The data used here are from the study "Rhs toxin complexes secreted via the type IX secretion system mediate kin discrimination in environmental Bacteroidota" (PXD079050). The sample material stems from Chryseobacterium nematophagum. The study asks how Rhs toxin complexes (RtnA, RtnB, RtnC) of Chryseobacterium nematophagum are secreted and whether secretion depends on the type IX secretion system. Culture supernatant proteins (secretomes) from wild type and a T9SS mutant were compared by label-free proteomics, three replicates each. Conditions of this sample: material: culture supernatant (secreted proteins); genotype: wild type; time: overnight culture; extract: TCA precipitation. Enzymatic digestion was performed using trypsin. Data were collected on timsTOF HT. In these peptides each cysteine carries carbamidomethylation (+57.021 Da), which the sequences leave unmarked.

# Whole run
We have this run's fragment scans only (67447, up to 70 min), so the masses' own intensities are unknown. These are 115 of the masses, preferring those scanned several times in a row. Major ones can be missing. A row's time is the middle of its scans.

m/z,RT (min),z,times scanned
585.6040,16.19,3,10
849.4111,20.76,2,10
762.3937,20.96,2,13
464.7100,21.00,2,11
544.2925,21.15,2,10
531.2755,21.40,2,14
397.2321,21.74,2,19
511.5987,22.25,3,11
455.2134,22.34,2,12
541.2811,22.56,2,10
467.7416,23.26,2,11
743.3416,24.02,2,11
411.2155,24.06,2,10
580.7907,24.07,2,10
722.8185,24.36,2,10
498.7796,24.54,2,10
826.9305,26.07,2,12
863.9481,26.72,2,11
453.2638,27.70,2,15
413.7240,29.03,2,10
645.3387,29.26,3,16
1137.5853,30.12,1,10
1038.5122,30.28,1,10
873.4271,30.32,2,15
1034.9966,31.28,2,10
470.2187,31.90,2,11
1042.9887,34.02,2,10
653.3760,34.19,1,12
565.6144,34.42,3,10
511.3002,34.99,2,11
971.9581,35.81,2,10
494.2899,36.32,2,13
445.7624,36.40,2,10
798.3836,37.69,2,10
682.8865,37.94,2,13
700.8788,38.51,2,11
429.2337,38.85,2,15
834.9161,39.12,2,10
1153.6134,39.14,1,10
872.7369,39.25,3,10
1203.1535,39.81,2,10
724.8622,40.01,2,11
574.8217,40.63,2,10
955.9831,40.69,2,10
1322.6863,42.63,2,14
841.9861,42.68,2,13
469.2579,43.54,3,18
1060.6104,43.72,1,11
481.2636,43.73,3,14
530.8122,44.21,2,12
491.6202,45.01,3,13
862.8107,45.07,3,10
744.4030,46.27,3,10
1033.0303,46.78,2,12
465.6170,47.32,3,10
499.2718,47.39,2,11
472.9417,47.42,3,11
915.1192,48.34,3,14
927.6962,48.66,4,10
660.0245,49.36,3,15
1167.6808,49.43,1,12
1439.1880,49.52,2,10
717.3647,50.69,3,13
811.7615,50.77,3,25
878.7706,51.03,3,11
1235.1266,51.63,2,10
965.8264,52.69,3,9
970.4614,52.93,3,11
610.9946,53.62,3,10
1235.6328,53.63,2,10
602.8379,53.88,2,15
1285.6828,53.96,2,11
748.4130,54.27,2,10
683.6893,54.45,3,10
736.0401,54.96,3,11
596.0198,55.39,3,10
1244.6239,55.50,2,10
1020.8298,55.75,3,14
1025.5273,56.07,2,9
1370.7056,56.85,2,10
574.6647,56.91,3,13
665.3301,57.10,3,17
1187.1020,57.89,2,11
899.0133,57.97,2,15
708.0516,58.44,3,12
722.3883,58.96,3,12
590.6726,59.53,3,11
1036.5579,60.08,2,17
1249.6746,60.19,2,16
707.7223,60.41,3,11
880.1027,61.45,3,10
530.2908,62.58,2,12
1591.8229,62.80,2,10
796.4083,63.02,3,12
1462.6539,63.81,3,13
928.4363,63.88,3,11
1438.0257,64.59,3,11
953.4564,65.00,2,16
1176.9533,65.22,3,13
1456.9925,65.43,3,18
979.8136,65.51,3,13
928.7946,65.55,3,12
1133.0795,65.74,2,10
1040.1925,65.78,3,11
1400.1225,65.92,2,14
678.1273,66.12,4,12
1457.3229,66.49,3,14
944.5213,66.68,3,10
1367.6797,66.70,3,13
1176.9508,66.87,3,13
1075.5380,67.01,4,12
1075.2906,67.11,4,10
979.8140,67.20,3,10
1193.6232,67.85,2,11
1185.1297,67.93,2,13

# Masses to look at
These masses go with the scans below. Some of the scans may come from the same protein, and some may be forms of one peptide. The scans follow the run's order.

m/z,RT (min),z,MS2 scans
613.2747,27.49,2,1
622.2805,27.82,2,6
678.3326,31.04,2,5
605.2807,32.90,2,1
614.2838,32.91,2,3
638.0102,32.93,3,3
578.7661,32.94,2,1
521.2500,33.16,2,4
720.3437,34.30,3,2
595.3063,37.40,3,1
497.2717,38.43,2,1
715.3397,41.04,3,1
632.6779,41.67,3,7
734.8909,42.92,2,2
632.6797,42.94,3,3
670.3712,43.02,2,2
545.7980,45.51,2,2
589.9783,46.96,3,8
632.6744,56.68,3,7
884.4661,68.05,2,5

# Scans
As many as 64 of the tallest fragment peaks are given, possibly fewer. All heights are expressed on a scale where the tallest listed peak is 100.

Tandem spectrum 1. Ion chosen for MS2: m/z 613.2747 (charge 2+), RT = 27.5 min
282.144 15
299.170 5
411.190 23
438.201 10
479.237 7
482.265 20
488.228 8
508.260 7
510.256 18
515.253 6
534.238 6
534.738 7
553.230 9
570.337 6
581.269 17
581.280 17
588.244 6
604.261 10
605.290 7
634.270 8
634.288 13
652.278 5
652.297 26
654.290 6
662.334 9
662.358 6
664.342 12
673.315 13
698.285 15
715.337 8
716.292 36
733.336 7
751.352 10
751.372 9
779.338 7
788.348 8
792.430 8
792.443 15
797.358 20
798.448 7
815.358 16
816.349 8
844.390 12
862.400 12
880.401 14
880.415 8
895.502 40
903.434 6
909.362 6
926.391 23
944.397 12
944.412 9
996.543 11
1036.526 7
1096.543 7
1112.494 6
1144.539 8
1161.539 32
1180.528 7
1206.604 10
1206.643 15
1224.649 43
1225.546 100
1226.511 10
Fragment ions:
y(4) 438.201
y(5) +D 553.230
y(6) +Y 716.292
y(7) +V 815.358
y(8) +E 944.397
b(3) +AD(-18.01)I 282.144
b(4) +E 411.190
b(5) +V 510.256
b(6) +Y 673.315
b(7) +D 788.348
y(6)-CH4SO 652.297
y(6)-H2O 698.285
y(7)-H2O 797.358
y(8)-CH4SO 880.401
y(8)-H2O 926.391
p-H2O^2+ 604.261
p 1225.546
ID: AD(-18.01)IEVYDM(+15.99)SGK - fair, 80%; else ADIE(-18.01)VYDM(+15.99)SGK - speculative, 5%
Same sequence; the site is what is uncertain.

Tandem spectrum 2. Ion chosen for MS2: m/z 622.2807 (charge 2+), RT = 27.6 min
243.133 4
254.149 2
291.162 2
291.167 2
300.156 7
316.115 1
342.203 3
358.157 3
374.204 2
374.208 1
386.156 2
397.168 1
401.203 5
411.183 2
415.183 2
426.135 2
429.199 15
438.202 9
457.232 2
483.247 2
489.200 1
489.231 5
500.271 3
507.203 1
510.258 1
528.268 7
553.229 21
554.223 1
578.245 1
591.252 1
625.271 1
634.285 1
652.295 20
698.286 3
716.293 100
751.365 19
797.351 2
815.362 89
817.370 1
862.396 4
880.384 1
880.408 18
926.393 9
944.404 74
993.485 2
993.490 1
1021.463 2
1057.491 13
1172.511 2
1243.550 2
Fragment ions:
y(3) +SGK 291.167
y(4) +M(+15.99) 438.202
y(5) +D 553.229
y(6) +Y 716.293
y(7) +V 815.362
y(8) +E 944.404
y(9) +I 1057.491
y(10) +D 1172.511
b(3) +ADI 300.156
b(4) +E 429.199
b(5) +V 528.268
y(4)-CH4SO 374.204
y(5)-CH4SO 489.231
y(6)-CH4SO 652.295
y(6)-H2O 698.286
y(7)-CH4SO 751.365
y(7)-H2O 797.351
y(8)-CH4SO 880.408
y(8)-H2O 926.393
y(9)-CH4SO 993.490
y(10)-NH3^2+ 578.245
b(5)-H2O 510.258
a(4) 401.203
a(5) 500.271
p 1243.550
int(IE) 243.133
int(IEV) 342.203
int(YDM(+15.99)) 426.135
int(DIEV) 457.232
ID: ADIEVYDM(+15.99)SGK - firm, 99%

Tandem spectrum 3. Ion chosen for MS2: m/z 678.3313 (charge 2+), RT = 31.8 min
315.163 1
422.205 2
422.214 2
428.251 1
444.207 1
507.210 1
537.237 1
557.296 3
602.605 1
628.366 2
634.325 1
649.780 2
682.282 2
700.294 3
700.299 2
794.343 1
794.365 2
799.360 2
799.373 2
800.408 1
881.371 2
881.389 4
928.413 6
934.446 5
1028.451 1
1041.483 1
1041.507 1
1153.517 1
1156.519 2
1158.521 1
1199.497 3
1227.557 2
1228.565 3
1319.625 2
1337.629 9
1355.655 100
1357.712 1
Fragment ions:
y(4) 422.205
y(5) +D 537.237
y(6) +Y 700.299
y(7) +V 799.360
y(8) +E 928.413
y(9) +I 1041.483
y(10) +D 1156.519
y(11) +A 1227.557
b(3) +KAD 315.163
b(4) +I 428.251
b(5) +E 557.296
b(8) +VYD 934.446
y(6)-H2O 682.282
p 1355.655
y(11) iso1 1228.565
ID: KADIEVYDMSGK - firm, 99%

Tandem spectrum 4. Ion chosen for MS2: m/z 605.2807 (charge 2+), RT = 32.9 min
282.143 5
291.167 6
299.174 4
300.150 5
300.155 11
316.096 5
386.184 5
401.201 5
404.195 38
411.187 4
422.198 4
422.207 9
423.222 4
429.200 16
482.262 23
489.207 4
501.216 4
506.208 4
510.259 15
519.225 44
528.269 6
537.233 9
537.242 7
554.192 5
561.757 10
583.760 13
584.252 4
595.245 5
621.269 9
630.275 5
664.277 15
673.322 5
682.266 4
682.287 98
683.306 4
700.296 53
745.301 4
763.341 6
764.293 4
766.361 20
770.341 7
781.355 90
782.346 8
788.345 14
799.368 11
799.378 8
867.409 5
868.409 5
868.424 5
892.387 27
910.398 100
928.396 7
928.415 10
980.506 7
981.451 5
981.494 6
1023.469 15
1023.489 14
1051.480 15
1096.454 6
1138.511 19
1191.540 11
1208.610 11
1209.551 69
Against scan 2, the neutral mass is about 34.00 Da lighter. Shared peaks include scan 2's b(3), b(4), b(5) and y(3). Moved by the same mass: that scan's y(5) to 519.225, y(6) to 682.287, y(7) to 781.355, y(8) to 910.398, y(9) to 1023.489.
Fragment ions:
y(3) +SGK 291.167
y(4) +M 422.207
y(5) +D(-18.01) 519.225
y(6) +Y 682.287
y(7) +V 781.355
y(8) +E 910.398
y(9) +I 1023.489
y(10) +D 1138.511
b(3) +ADI 300.155
b(4) +E 429.200
b(5) +V 528.269
b(7) +YD(-18.01) 788.345
y(4)-H2O 404.195
y(5)-H2O 501.216
y(6)-H2O 664.277
y(7)-H2O 763.341
y(8)-H2O 892.387
b(3)-H2O 282.143
b(4)-H2O 411.187
b(5)-H2O 510.259
b(6)-H2O 673.322
b(7)-H2O 770.341
a(4) 401.201
p 1209.551
int(D(-18.01)MS) 316.096
ID: ADIEVYD(-18.01)MSGK - good, 85%

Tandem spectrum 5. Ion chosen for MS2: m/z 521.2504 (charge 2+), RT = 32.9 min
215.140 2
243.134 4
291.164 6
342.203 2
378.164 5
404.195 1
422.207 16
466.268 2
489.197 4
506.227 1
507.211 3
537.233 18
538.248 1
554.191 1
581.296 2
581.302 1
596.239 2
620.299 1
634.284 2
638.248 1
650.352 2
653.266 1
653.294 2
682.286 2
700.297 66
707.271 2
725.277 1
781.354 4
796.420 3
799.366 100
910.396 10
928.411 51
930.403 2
Relative to scan 3, this peptide measures about 314.16 Da lighter. Shared peaks include that scan's y(4), y(5), y(6), y(7) and y(8). Moved by the same mass: that scan's b(5) to 243.134 (b(2) here), b(8) to 620.299 (b(5) here).
Fragment ions:
y(3) +SGK 291.164
y(4) +M 422.207
y(5) +D 537.233
y(6) +Y 700.297
y(7) +V 799.366
y(8) +E 928.411
b(2) +IE 243.134
b(3) +V 342.203
b(5) +YD 620.299
y(4)-H2O 404.195
y(6)-H2O 682.286
y(7)-H2O 781.354
y(8)-H2O 910.396
a(2) 215.140
int(VYD) 378.164
int(EVYD) 507.211
ID: IEVYDMSGK - firm, 99%

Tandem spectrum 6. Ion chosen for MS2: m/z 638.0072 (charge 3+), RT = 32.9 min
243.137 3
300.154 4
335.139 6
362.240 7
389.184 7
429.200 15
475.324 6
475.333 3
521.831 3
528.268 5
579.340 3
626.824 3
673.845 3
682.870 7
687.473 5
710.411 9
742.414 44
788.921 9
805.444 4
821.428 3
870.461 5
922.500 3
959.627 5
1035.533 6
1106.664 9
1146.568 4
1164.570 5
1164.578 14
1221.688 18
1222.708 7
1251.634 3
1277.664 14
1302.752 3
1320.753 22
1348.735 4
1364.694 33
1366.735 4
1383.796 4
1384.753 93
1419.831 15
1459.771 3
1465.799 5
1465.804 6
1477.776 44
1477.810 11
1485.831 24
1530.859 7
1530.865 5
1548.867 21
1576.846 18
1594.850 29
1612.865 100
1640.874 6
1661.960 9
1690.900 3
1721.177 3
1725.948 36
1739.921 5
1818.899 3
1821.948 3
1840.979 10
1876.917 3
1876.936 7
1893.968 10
Against scan 2, the neutral mass is about 668.45 Da heavier. Shared peaks include scan 2's b(3), b(4) and b(5). Moved by the same mass: that scan's y(3) to 959.627 (y(9) here), y(4) to 1106.664 (y(10) here), y(5) to 1221.688 (y(11) here), y(6) to 1384.753 (y(12) here), y(8) to 1612.865 (y(14) here).
Fragment ions:
y(3) +SKK 362.240
y(4) +I 475.324
y(6) +LV 687.473
y(9) +SGK 959.627
y(10) +M(+15.99) 1106.664
y(11) +D 1221.688
y(12) +Y 1384.753
y(13)^2+ +V 742.414
y(14) +E 1612.865
y(15) +I 1725.948
y(16) +D 1840.979
b(3) +ADI 300.154
b(4) +E 429.200
b(5) +V 528.268
y(12)-CH4SO 1320.753
y(12)-H2O 1366.735
y(13)-CH4SO 1419.831
y(13)-H2O 1465.804
y(13)-CH4SO^2+ 710.411
y(14)-CH4SO 1548.867
y(14)-H2O 1594.850
y(15)-CH4SO 1661.960
int(IE) 243.137
ID: ADIEVYDM(+15.99)SGKLVISKK - firm, 99%
Probable second peptide in the scan: GNYVISIETENETVSKK, 3+, precursor 637.67. Ions: y(7) 805.444, y(9) 1035.533, y(10) 1164.578, y(11) 1277.664, y(12) 1364.694, y(13) 1477.776, y(14) 1576.846

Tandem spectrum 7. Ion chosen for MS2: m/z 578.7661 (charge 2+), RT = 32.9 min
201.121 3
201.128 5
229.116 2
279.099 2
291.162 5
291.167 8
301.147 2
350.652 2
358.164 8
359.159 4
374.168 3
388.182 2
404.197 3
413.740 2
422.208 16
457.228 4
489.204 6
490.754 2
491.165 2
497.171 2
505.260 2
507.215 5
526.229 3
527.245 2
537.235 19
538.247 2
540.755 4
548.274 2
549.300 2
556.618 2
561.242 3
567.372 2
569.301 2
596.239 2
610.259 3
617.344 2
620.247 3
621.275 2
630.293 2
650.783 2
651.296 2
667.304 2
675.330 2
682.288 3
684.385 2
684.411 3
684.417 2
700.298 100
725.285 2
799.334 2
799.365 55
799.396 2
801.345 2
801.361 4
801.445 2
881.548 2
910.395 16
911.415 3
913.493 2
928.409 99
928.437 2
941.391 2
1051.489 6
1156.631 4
Against scan 5, this peptide measures about 115.03 Da heavier. Shared peaks include scan 5's y(3), y(4), y(5), y(6), y(7) and y(8). Shifted by that mass: scan 5's b(2) to 358.164 (b(3) here), b(3) to 457.228 (b(4) here).
Fragment ions:
y(3) +SGK 291.167
y(4) +M 422.208
y(5) +D 537.235
y(6) +Y 700.298
y(6)^2+ 350.652
y(7) +V 799.365
y(8) +E 928.409
b(2) +DI 229.116
b(3) +E 358.164
b(4) +V 457.228
y(4)-H2O 404.197
y(6)-H2O 682.288
y(8)-H2O 910.395
a(2) 201.121
int(YD) 279.099
int(YDMS) 497.171
ID: DIEVYDMSGK - firm, 99%

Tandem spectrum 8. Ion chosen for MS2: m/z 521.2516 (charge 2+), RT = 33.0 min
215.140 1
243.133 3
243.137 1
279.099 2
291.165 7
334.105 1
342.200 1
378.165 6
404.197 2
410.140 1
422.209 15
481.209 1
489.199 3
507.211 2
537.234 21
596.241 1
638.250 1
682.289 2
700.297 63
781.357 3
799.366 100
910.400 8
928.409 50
The same precursor as scan 5 and at about the same time. The peaks in common include scan 5's b(2), b(3), y(3), y(4), y(5), y(6), y(7) and y(8).
Fragment ions:
y(3) +SGK 291.165
y(4) +M 422.209
y(5) +D 537.234
y(6) +Y 700.297
y(7) +V 799.366
y(8) +E 928.409
b(2) +IE 243.133
b(3) +V 342.200
y(4)-H2O 404.197
y(6)-H2O 682.289
y(7)-H2O 781.357
y(8)-H2O 910.400
a(2) 215.140
int(YD) 279.099
int(DMS) 334.105
int(VYD) 378.165
int(YDM) 410.140
int(EVYD) 507.211
ID: IEVYDMSGK - firm, 99%

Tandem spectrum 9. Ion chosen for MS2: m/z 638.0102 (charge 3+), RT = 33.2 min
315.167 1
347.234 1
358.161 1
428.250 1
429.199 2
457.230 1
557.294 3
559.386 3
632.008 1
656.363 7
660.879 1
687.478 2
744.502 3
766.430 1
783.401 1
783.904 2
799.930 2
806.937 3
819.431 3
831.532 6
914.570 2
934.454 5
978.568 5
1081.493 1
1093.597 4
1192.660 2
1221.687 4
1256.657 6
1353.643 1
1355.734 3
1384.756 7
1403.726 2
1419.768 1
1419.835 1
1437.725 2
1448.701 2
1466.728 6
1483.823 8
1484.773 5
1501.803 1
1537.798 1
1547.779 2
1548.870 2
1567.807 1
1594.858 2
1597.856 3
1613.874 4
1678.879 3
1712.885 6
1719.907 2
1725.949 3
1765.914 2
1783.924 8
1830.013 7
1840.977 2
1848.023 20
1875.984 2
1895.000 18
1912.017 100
Against scan 3, this peptide measures about 556.36 Da heavier. Recurring here: that scan's b(3), b(4), b(5) and b(8). Moved by the same mass: that scan's y(4) to 978.568 (y(9) here), y(5) to 1093.597 (y(10) here), y(6) to 1256.657 (y(11) here), y(7) to 1355.734 (y(12) here), y(8) to 1484.773 (y(13) here).
Fragment ions:
y(3) +ISK 347.234
y(5) +LV 559.386
y(6) +K 687.478
y(7) +G 744.502
y(8) +S 831.532
y(9) +M(+15.99) 978.568
y(10) +D 1093.597
y(11) +Y 1256.657
y(12) +V 1355.734
y(13) +E 1484.773
y(14) +I 1597.856
y(15) +D 1712.885
y(16) +A 1783.924
b(3) +KAD 315.167
b(4) +I 428.250
b(5) +E 557.294
b(6) +V 656.363
b(7) +Y 819.431
b(8) +D 934.454
b(9) +M(+15.99) 1081.493
b(12) +SGK 1353.643
b(13) +L 1466.728
b(14)^2+ +V 783.401
b(15) +I 1678.879
b(16) +S 1765.914
y(9)-CH4SO 914.570
y(11)-CH4SO 1192.660
b(13)-H2O 1448.701
b(14)-CH4SO 1501.803
b(14)-H2O 1547.779
p-H2O^3+ 632.008
p 1912.017
int(DIE) 358.161
int(ADIE) 429.199
int(DIEV) 457.230
b(14)^2+ iso1 783.904
ID: KADIEVYDM(+15.99)SGKLVISK - firm, 99%

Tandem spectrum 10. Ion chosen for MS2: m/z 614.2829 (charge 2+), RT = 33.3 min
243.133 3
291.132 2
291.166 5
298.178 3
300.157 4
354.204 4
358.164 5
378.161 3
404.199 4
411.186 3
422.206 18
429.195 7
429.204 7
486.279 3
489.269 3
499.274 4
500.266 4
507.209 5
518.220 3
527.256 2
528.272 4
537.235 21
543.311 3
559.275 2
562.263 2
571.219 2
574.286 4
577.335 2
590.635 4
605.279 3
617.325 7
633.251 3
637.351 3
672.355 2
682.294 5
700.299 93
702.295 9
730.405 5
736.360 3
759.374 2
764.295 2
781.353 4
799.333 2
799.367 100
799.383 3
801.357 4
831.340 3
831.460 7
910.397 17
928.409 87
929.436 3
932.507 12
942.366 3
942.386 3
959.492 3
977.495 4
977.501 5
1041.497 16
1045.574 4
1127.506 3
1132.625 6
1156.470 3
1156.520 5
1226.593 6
Compared with scan 2, this peptide measures about 16.00 Da lighter. The peaks in common include that scan's b(3), b(4), b(5) and y(3). Moved by the same mass: scan 2's y(4) to 422.206, y(5) to 537.235, y(6) to 700.299, y(7) to 799.367, y(8) to 928.409.
Fragment ions:
y(3) +SGK 291.166
y(4) +M 422.206
y(5) +D 537.235
y(6) +Y 700.299
y(7) +V 799.367
y(8) +E 928.409
y(9) +I 1041.497
y(10) +D 1156.520
b(3) +ADI 300.157
b(4) +E 429.195
b(5) +V 528.272
y(4)-H2O 404.199
y(6)-H2O 682.294
y(7)-H2O 781.353
y(8)-H2O 910.397
b(4)-H2O 411.186
p-H2O^2+ 605.279
int(IE) 243.133
int(DIE) 358.164
int(EVYD) 507.209
ID: ADIEVYDMSGK - firm, 99%

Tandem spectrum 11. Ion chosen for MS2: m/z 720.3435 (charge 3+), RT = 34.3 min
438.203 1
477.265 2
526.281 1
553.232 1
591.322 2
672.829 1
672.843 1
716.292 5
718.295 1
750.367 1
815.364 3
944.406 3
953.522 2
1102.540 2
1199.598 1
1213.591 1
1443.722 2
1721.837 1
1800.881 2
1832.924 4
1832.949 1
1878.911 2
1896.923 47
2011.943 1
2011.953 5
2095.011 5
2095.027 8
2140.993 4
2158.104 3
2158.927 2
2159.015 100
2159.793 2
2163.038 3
Compared with scan 2, this peptide measures about 915.46 Da heavier. The peaks in common include that scan's y(4), y(5), y(6), y(7) and y(8). Moved by the same mass: that scan's b(5) to 1443.722 (b(12) here).
Fragment ions:
y(4) 438.203
y(5) +D 553.232
y(6) +Y 716.292
y(7) +V 815.364
y(8) +E 944.406
y(13)^2+ 750.367
y(16) +PNW 1896.923
y(17) +D 2011.943
b(9) 1102.540
b(11)^2+ +IE 672.829
b(12) +V 1443.722
b(14) +YD 1721.837
y(16)-CH4SO 1832.924
y(16)-H2O 1878.911
p 2159.015
int(PNWK) 526.281
ID: FDPNWKKADIEVYDM(+15.99)SGK - firm, 99%

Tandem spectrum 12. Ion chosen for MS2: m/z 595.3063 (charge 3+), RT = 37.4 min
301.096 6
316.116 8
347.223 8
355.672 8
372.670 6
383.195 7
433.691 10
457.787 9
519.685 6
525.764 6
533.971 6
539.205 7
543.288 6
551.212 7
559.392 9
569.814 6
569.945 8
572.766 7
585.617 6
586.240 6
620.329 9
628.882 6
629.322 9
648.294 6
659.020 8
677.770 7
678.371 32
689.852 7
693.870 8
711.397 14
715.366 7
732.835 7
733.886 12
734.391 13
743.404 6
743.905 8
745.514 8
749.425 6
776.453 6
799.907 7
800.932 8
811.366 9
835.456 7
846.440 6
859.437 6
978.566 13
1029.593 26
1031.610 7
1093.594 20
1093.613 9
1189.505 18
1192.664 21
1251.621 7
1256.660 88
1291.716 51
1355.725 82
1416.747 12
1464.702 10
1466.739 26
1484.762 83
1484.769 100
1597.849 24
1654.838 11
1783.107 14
Compared with scan 6, this peptide measures about 128.10 Da lighter. Shifted by that mass, divided by the ion's charge: that scan's y(10) to 978.566 (y(9) here), y(11) to 1093.594 (y(10) here), y(12) to 1256.660 (y(11) here), y(13)^2+ to 678.371 (y(12)^2+ here), y(14) to 1484.769 (y(13) here).
Fragment ions:
y(9) 978.566
y(10) +D 1093.594
y(11) +Y 1256.660
y(12) +V 1355.725
y(12)^2+ 678.371
y(13) +E 1484.769
y(14) +I 1597.849
y(10)-CH4SO 1029.593
y(11)-CH4SO 1192.664
y(13)-H2O^2+ 733.886
y(13)-H2O^2+ iso1 734.391
ID: ADIEVYDM(+15.99)SGKLVISK - firm, 99%

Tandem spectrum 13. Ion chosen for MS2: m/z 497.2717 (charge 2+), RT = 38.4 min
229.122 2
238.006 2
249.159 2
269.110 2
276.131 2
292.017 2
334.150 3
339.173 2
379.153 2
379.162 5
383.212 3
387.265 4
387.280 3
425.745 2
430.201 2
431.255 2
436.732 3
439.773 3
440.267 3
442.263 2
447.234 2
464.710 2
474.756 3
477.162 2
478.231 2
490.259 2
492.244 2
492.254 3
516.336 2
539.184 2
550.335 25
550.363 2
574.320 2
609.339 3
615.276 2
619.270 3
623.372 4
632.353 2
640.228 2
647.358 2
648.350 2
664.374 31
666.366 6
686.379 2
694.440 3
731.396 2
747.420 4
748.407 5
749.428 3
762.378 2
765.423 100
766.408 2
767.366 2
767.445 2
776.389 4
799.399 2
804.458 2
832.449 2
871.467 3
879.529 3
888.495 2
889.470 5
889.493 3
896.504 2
Fragment ions:
y(3) +IVR 387.265
y(4) +Y 550.335
y(5) +N 664.374
y(6) +T 765.423
y(6)^2+ 383.212
b(2) +DI 229.122
y(5)-NH3 647.358
y(6)-H2O 747.420
y(6)-NH3 748.407
int(TNY) 379.162
int(ITNY) 492.244
ID: DITNYIVR - good, 95%

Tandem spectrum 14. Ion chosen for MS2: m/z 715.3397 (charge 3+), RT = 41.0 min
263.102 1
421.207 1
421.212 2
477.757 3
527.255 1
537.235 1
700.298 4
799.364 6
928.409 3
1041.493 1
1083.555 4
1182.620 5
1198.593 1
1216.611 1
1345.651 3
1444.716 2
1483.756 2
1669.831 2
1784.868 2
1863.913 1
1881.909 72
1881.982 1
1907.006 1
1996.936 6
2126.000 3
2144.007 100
Against scan 3, this peptide measures about 788.35 Da heavier. The peaks in common include scan 3's y(5), y(6), y(7), y(8) and y(9). Shifted by that mass: scan 3's b(4) to 1216.611 (b(10) here), b(5) to 1345.651 (b(11) here).
Fragment ions:
y(5) 537.235
y(6) +Y 700.298
y(7) +V 799.364
y(8) +E 928.409
y(9) +I 1041.493
y(13) 1483.756
y(14) +W 1669.831
y(15) +N(+0.98) 1784.868
y(16) +P 1881.909
y(17) +D 1996.936
b(2) +FD 263.102
b(10) 1216.611
b(11) +E 1345.651
b(12) +V 1444.716
y(16)-H2O 1863.913
b(10)-H2O 1198.593
p 2144.007
ID: FDPN(+0.98)WKKADIEVYDMSGK - good, 95%

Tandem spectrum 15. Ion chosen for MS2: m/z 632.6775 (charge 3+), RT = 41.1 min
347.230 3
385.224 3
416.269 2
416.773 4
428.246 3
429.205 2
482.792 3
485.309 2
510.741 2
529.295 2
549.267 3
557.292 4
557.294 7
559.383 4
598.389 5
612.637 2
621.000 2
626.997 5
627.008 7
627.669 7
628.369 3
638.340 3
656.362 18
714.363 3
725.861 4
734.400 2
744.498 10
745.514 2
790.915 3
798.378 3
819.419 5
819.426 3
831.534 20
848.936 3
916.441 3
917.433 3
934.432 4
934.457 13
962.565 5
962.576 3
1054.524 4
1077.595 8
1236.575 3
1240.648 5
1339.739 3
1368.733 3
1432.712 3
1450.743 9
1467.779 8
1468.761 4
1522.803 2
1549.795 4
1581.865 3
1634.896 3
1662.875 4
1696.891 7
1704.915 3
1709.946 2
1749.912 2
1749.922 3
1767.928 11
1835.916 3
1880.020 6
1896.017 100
Compared with scan 9, this peptide measures about 16.00 Da lighter. Recurring here: that scan's b(5), b(6), b(7), b(8), y(3), y(5), y(7) and y(8). Shifted by that mass: scan 9's b(13) to 1450.743, b(15) to 1662.875, b(16) to 1749.912, y(9) to 962.565, y(10) to 1077.595.
Fragment ions:
y(3) +ISK 347.230
y(5) +LV 559.383
y(7) +GK 744.498
y(8) +S 831.534
y(8)^2+ 416.269
y(9) +M 962.565
y(10) +D 1077.595
y(11) +Y 1240.648
y(12) +V 1339.739
y(13) +E 1468.761
y(14) +I 1581.865
y(15) +D 1696.891
y(15)^2+ 848.936
y(16) +A 1767.928
b(4) 428.246
b(5) +E 557.294
b(6) +V 656.362
b(7) +Y 819.426
b(8) +D 934.457
b(13) 1450.743
b(13)^2+ 725.861
b(14) +V 1549.795
b(15) +I 1662.875
b(16) +S 1749.912
b(6)-H2O 638.340
b(8)-H2O 916.441
b(8)-NH3 917.433
b(13)-H2O 1432.712
a(5) 529.295
a(6) 628.369
p-NH3^3+ 626.997
p 1896.017
ID: KADIEVYDMSGKLVISK - firm, 99%

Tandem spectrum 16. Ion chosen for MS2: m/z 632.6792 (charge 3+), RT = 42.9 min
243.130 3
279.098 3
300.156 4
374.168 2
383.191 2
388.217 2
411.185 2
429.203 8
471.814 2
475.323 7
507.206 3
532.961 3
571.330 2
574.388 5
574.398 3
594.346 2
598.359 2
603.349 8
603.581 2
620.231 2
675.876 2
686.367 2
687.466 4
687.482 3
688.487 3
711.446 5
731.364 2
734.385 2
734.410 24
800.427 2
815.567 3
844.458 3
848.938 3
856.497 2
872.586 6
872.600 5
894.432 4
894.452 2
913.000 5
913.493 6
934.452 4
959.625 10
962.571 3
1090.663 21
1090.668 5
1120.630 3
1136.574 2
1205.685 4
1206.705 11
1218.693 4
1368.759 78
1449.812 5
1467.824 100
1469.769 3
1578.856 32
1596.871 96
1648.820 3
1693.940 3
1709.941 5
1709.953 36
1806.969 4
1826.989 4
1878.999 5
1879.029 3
Relative to scan 6, the neutral mass is about 15.98 Da lighter. Recurring here: scan 6's b(3), b(4), y(4), y(6) and y(9). Moved by the same mass, divided by the ion's charge: scan 6's y(10) to 1090.663, y(11) to 1205.685, y(12) to 1368.759, y(13)^2+ to 734.410, y(14) to 1596.871.
Fragment ions:
y(4) 475.323
y(5) +V 574.388
y(6) +L 687.482
y(7) +K 815.567
y(8) +G 872.586
y(9) +S 959.625
y(10) +M 1090.663
y(11) +D 1205.685
y(11)^2+ 603.349
y(12) +Y 1368.759
y(13) +V 1467.824
y(13)^2+ 734.410
y(14) +E 1596.871
y(14)^3+ 532.961
y(15) +I 1709.953
y(16)^2+ +D 913.000
b(3) +ADI 300.156
b(4) +E 429.203
y(11)-H2O^2+ 594.346
y(12)-H2O^2+ 675.876
y(13)-H2O 1449.812
y(14)-H2O 1578.856
y(16)-H2O 1806.969
b(4)-H2O 411.185
int(YD) 279.098
int(EVYD) 507.206
ID: ADIEVYDMSGKLVISKK - firm, 99%

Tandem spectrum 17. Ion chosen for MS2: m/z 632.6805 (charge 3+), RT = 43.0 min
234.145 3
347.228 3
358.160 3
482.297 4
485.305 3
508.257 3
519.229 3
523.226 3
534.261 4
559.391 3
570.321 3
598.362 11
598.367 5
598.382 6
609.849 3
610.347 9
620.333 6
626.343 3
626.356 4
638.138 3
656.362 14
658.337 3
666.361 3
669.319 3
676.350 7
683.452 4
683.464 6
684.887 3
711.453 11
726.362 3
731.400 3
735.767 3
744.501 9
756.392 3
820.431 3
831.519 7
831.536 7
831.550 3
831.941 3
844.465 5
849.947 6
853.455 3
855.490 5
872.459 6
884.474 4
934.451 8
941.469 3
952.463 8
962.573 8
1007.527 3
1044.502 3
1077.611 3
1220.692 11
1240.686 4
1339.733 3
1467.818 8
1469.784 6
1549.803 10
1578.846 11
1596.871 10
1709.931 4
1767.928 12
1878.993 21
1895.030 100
The same precursor as scan 15, but 2 min later. Recurring here: scan 15's y(3), y(5), y(7), y(8), y(9), y(10), y(12) and y(16).
Fragment ions:
y(2) +SK 234.145
y(3) +I 347.228
y(5) +LV 559.391
y(7) +GK 744.501
y(8) +S 831.536
y(9) +M 962.573
y(10) +D 1077.611
y(12) +VY 1339.733
y(16) 1767.928
y(16)^2+ 884.474
b(6) 656.362
b(8) +YD 934.451
b(12)^2+ 669.319
b(14) +LV 1549.803
b(15)^2+ +I 831.941
y(13)-NH3^2+ 726.362
int(DIE) 358.160
ID: KADIEVYDMSGKLVISK - firm, 99%

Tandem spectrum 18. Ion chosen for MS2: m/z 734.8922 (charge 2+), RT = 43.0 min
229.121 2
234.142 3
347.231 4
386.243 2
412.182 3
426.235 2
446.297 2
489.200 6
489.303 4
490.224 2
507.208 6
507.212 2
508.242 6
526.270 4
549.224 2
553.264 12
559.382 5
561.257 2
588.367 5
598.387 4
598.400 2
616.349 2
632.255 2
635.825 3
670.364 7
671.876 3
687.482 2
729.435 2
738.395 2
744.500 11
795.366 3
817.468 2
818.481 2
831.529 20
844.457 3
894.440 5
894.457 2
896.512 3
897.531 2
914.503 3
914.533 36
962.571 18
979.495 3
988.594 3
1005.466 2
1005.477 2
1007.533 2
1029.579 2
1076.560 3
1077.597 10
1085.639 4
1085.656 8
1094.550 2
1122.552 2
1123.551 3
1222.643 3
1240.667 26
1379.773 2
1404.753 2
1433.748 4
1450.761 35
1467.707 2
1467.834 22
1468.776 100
Relative to scan 15, this peptide measures about 427.24 Da lighter. Shared peaks include scan 15's y(3), y(5), y(7), y(8), y(9), y(10) and y(11). Shifted by that mass: scan 15's b(6) to 229.121 (b(2) here), b(8) to 507.208 (b(4) here), b(14) to 1122.552 (b(10) here).
Fragment ions:
y(2) +SK 234.142
y(3) +I 347.231
y(4) +V 446.297
y(5) +L 559.382
y(6) +K 687.482
y(7) +G 744.500
y(8) +S 831.529
y(9) +M 962.571
y(10) +D 1077.597
y(11) +Y 1240.667
y(12)^2+ +V 670.364
b(2) +EV 229.121
b(4) +YD 507.208
b(10) 1122.552
y(11)-H2O 1222.643
b(4)-H2O 489.200
b(9)-H2O 1005.466
b(10)-NH3^2+ 553.264
a(10) 1094.550
p 1468.776
int(SGKL) 386.243
b(10) iso1 1123.551
ID: EVYDMSGKLVISK - firm, 99%

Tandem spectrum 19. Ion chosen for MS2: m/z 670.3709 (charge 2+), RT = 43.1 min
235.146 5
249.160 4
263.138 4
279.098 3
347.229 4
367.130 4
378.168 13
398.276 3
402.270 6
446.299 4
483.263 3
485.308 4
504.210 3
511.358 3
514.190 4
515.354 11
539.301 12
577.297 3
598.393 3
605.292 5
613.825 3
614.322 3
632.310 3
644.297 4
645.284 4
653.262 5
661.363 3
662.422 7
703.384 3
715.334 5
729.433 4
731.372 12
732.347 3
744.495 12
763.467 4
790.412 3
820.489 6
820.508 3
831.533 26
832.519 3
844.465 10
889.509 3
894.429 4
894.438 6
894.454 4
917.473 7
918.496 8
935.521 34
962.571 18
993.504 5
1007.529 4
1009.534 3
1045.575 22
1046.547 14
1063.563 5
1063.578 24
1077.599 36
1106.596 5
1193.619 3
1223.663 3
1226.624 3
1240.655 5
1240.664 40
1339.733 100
Compared with scan 18, the neutral mass is about 129.04 Da lighter. The peaks in common include scan 18's y(3), y(4), y(7), y(8), y(9), y(10) and y(11). Moved by the same mass: that scan's b(4) to 378.168 (b(3) here), b(10) to 993.504 (b(9) here).
Fragment ions:
y(3) +ISK 347.229
y(4) +V 446.299
y(7) +GKL 744.495
y(8) +S 831.533
y(9) +M 962.571
y(10) +D 1077.599
y(10)^2+ 539.301
y(11) +Y 1240.664
b(2) +VY 263.138
b(3) +D 378.168
b(6) +MSG 653.262
b(8) +KL 894.438
b(9) +V 993.504
b(10) +I 1106.596
b(11) +S 1193.619
a(2) 235.146
p-H2O^2+ 661.363
p 1339.733
int(GKLV) 398.276
ID: VYDMSGKLVISK - firm, 99%

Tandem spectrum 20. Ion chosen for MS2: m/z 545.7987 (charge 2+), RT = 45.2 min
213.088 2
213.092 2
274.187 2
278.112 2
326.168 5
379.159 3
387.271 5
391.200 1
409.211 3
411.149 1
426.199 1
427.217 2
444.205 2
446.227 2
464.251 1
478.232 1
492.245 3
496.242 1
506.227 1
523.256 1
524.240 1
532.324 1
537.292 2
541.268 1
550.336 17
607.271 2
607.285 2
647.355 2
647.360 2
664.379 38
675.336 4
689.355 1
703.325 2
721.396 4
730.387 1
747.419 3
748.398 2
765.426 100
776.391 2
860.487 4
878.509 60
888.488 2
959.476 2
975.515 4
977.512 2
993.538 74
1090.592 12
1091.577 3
Relative to scan 13, the neutral mass is about 97.05 Da heavier. Recurring here: scan 13's y(3), y(4), y(5) and y(6). Shifted by that mass: scan 13's b(2) to 326.168 (b(3) here).
Fragment ions:
y(2) +VR 274.187
y(3) +I 387.271
y(4) +Y 550.336
y(5) +N 664.379
y(6) +T 765.426
y(7) +I 878.509
y(8) +D 993.538
b(2) +PD 213.088
b(3) +I 326.168
b(4) +T 427.217
b(5) +N 541.268
y(4)-H2O 532.324
y(5)-NH3 647.355
y(6)-H2O 747.419
y(6)-NH3 748.398
b(4)-H2O 409.211
b(5)-H2O 523.256
b(5)-NH3 524.240
p 1090.592
int(NY) 278.112
int(TNY) 379.159
int(NYI) 391.200
int(ITNY) 492.245
ID: PDITNYIVR - firm, 99%

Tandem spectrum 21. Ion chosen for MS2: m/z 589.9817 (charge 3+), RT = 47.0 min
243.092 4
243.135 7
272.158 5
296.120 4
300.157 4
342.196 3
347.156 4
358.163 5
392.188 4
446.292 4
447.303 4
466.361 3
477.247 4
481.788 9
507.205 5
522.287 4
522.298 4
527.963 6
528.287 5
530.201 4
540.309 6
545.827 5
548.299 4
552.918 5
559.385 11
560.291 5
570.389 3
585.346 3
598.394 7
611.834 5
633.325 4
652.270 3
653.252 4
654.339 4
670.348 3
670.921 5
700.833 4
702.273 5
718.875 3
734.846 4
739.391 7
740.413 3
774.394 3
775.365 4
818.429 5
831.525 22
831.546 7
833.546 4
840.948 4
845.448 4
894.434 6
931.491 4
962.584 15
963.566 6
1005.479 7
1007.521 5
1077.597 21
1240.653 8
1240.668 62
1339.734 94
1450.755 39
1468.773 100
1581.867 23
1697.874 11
Relative to scan 12, the neutral mass is about 15.97 Da lighter. Shifted by that mass: scan 12's y(9) to 962.584, y(10) to 1077.597, y(11) to 1240.668, y(12) to 1339.734, y(13) to 1468.773.
Fragment ions:
y(4) 446.292
y(5) +L 559.385
y(8) +SGK 831.525
y(9) +M 962.584
y(9)^2+ 481.788
y(10) +D 1077.597
y(11) +Y 1240.668
y(12) +V 1339.734
y(13) +E 1468.773
y(14) +I 1581.867
b(3) +ADI 300.157
y(11)-H2O^2+ 611.834
y(13)-H2O 1450.755
a(3) 272.158
int(IE) 243.135
int(DIE) 358.163
ID: ADIEVYDMSGKLVISK - firm, 99%

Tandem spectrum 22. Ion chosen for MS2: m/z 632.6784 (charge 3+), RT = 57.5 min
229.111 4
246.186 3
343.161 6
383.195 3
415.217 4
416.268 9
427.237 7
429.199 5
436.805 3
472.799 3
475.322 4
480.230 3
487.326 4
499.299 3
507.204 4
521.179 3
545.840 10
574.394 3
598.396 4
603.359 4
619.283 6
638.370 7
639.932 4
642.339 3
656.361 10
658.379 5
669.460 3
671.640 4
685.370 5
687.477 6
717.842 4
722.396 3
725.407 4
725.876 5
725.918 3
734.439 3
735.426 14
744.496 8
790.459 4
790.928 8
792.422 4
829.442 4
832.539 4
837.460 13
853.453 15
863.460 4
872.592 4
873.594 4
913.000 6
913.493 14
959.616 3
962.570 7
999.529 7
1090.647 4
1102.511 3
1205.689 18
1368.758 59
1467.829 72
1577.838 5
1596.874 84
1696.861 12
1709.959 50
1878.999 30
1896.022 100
The same precursor as scan 16, but 15 min later. Shared peaks include scan 16's y(10), y(11), y(11)^2+, y(12), y(13), y(14), y(15) and y(16)^2+.
Fragment ions:
y(4) 475.322
y(5) +V 574.394
y(6) +L 687.477
y(8) +GK 872.592
y(8)^2+ 436.805
y(9) +S 959.616
y(10) +M 1090.647
y(10)^2+ 545.840
y(11) +D 1205.689
y(11)^2+ 603.359
y(12) +Y 1368.758
y(13) +V 1467.829
y(14) +E 1596.874
y(15) +I 1709.959
y(16)^2+ +D 913.000
b(4) 429.199
y(6)-H2O 669.460
y(13)-H2O^2+ 725.407
p 1896.022
y(8) iso1 873.594
y(16)^2+ iso1 913.493
ID: ADIEVYDMSGKLVISKK - firm, 99%

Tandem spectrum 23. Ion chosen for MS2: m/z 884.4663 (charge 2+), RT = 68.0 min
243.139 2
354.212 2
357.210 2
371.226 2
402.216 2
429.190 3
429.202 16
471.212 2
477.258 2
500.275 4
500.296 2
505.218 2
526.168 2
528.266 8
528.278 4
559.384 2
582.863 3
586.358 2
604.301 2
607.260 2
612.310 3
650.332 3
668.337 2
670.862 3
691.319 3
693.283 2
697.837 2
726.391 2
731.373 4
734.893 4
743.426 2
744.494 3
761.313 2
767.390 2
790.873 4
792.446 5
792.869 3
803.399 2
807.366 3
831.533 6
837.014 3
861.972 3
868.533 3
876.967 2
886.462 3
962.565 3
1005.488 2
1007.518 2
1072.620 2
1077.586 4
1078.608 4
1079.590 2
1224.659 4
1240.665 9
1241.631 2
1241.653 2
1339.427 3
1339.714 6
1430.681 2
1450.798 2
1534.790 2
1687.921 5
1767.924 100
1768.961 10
The same neutral mass as scan 21, in a different charge state, but 21 min later. Recurring here: scan 21's y(5), y(8), y(9), y(10), y(11) and y(12).
Fragment ions:
y(5) 559.384
y(7) +GK 744.494
y(8) +S 831.533
y(9) +M 962.565
y(10) +D 1077.586
y(11) +Y 1240.665
y(12) +V 1339.714
y(13)^2+ +E 734.893
b(4) 429.202
b(5) +V 528.266
b(6) +Y 691.319
b(14) 1534.790
y(11)-NH3^2+ 612.310
a(5) 500.275
p 1767.924
ID: ADIEVYDMSGKLVISK - firm, 99%

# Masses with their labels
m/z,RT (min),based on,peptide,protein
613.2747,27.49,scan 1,AD(-18.01)IEVYDM(+15.99)SGK (site uncertain),T9SS C-terminal target domain-containing protein (A0A3M7LCL1)
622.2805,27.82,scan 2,ADIEVYDM(+15.99)SGK,T9SS C-terminal target domain-containing protein (A0A3M7LCL1)
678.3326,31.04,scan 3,KADIEVYDMSGK,T9SS C-terminal target domain-containing protein (A0A3M7LCL1)
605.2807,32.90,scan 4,ADIEVYD(-18.01)MSGK,T9SS C-terminal target domain-containing protein (A0A3M7LCL1)
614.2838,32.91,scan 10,ADIEVYDMSGK,T9SS C-terminal target domain-containing protein (A0A3M7LCL1)
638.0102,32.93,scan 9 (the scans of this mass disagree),KADIEVYDM(+15.99)SGKLVISK,T9SS C-terminal target domain-containing protein (A0A3M7LCL1)
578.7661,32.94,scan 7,DIEVYDMSGK,T9SS C-terminal target domain-containing protein (A0A3M7LCL1)
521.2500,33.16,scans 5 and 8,IEVYDMSGK,T9SS C-terminal target domain-containing protein (A0A3M7LCL1)
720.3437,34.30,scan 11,FDPNWKKADIEVYDM(+15.99)SGK,T9SS C-terminal target domain-containing protein (A0A3M7LCL1)
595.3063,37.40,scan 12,ADIEVYDM(+15.99)SGKLVISK,T9SS C-terminal target domain-containing protein (A0A3M7LCL1)
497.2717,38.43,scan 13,DITNYIVR,T9SS C-terminal target domain-containing protein (A0A3M7LCL1)
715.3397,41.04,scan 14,FDPN(+0.98)WKKADIEVYDMSGK,T9SS C-terminal target domain-containing protein (A0A3M7LCL1)
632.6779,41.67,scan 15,KADIEVYDMSGKLVISK,T9SS C-terminal target domain-containing protein (A0A3M7LCL1)
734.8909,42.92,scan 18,EVYDMSGKLVISK,T9SS C-terminal target domain-containing protein (A0A3M7LCL1)
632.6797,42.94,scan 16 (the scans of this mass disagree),ADIEVYDMSGKLVISKK,T9SS C-terminal target domain-containing protein (A0A3M7LCL1)
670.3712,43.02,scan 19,VYDMSGKLVISK,T9SS C-terminal target domain-containing protein (A0A3M7LCL1)
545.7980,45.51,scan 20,PDITNYIVR,T9SS C-terminal target domain-containing protein (A0A3M7LCL1)
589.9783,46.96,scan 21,ADIEVYDMSGKLVISK,T9SS C-terminal target domain-containing protein (A0A3M7LCL1)
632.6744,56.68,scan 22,ADIEVYDMSGKLVISKK,T9SS C-terminal target domain-containing protein (A0A3M7LCL1)
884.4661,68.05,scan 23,ADIEVYDMSGKLVISK,T9SS C-terminal target domain-containing protein (A0A3M7LCL1)

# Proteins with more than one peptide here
- Scans 1, 2, 3, 4, 5, 6, 7, 8, 9, 10, 11, 12, 13, 14, 15, 16, 17, 18, 19, 20, 21, 22 and 23: 12 peptides of T9SS C-terminal target domain-containing protein (D1632_04700, A0A3M7LCL1). These scans cover residues 583-615 of its 653 residues.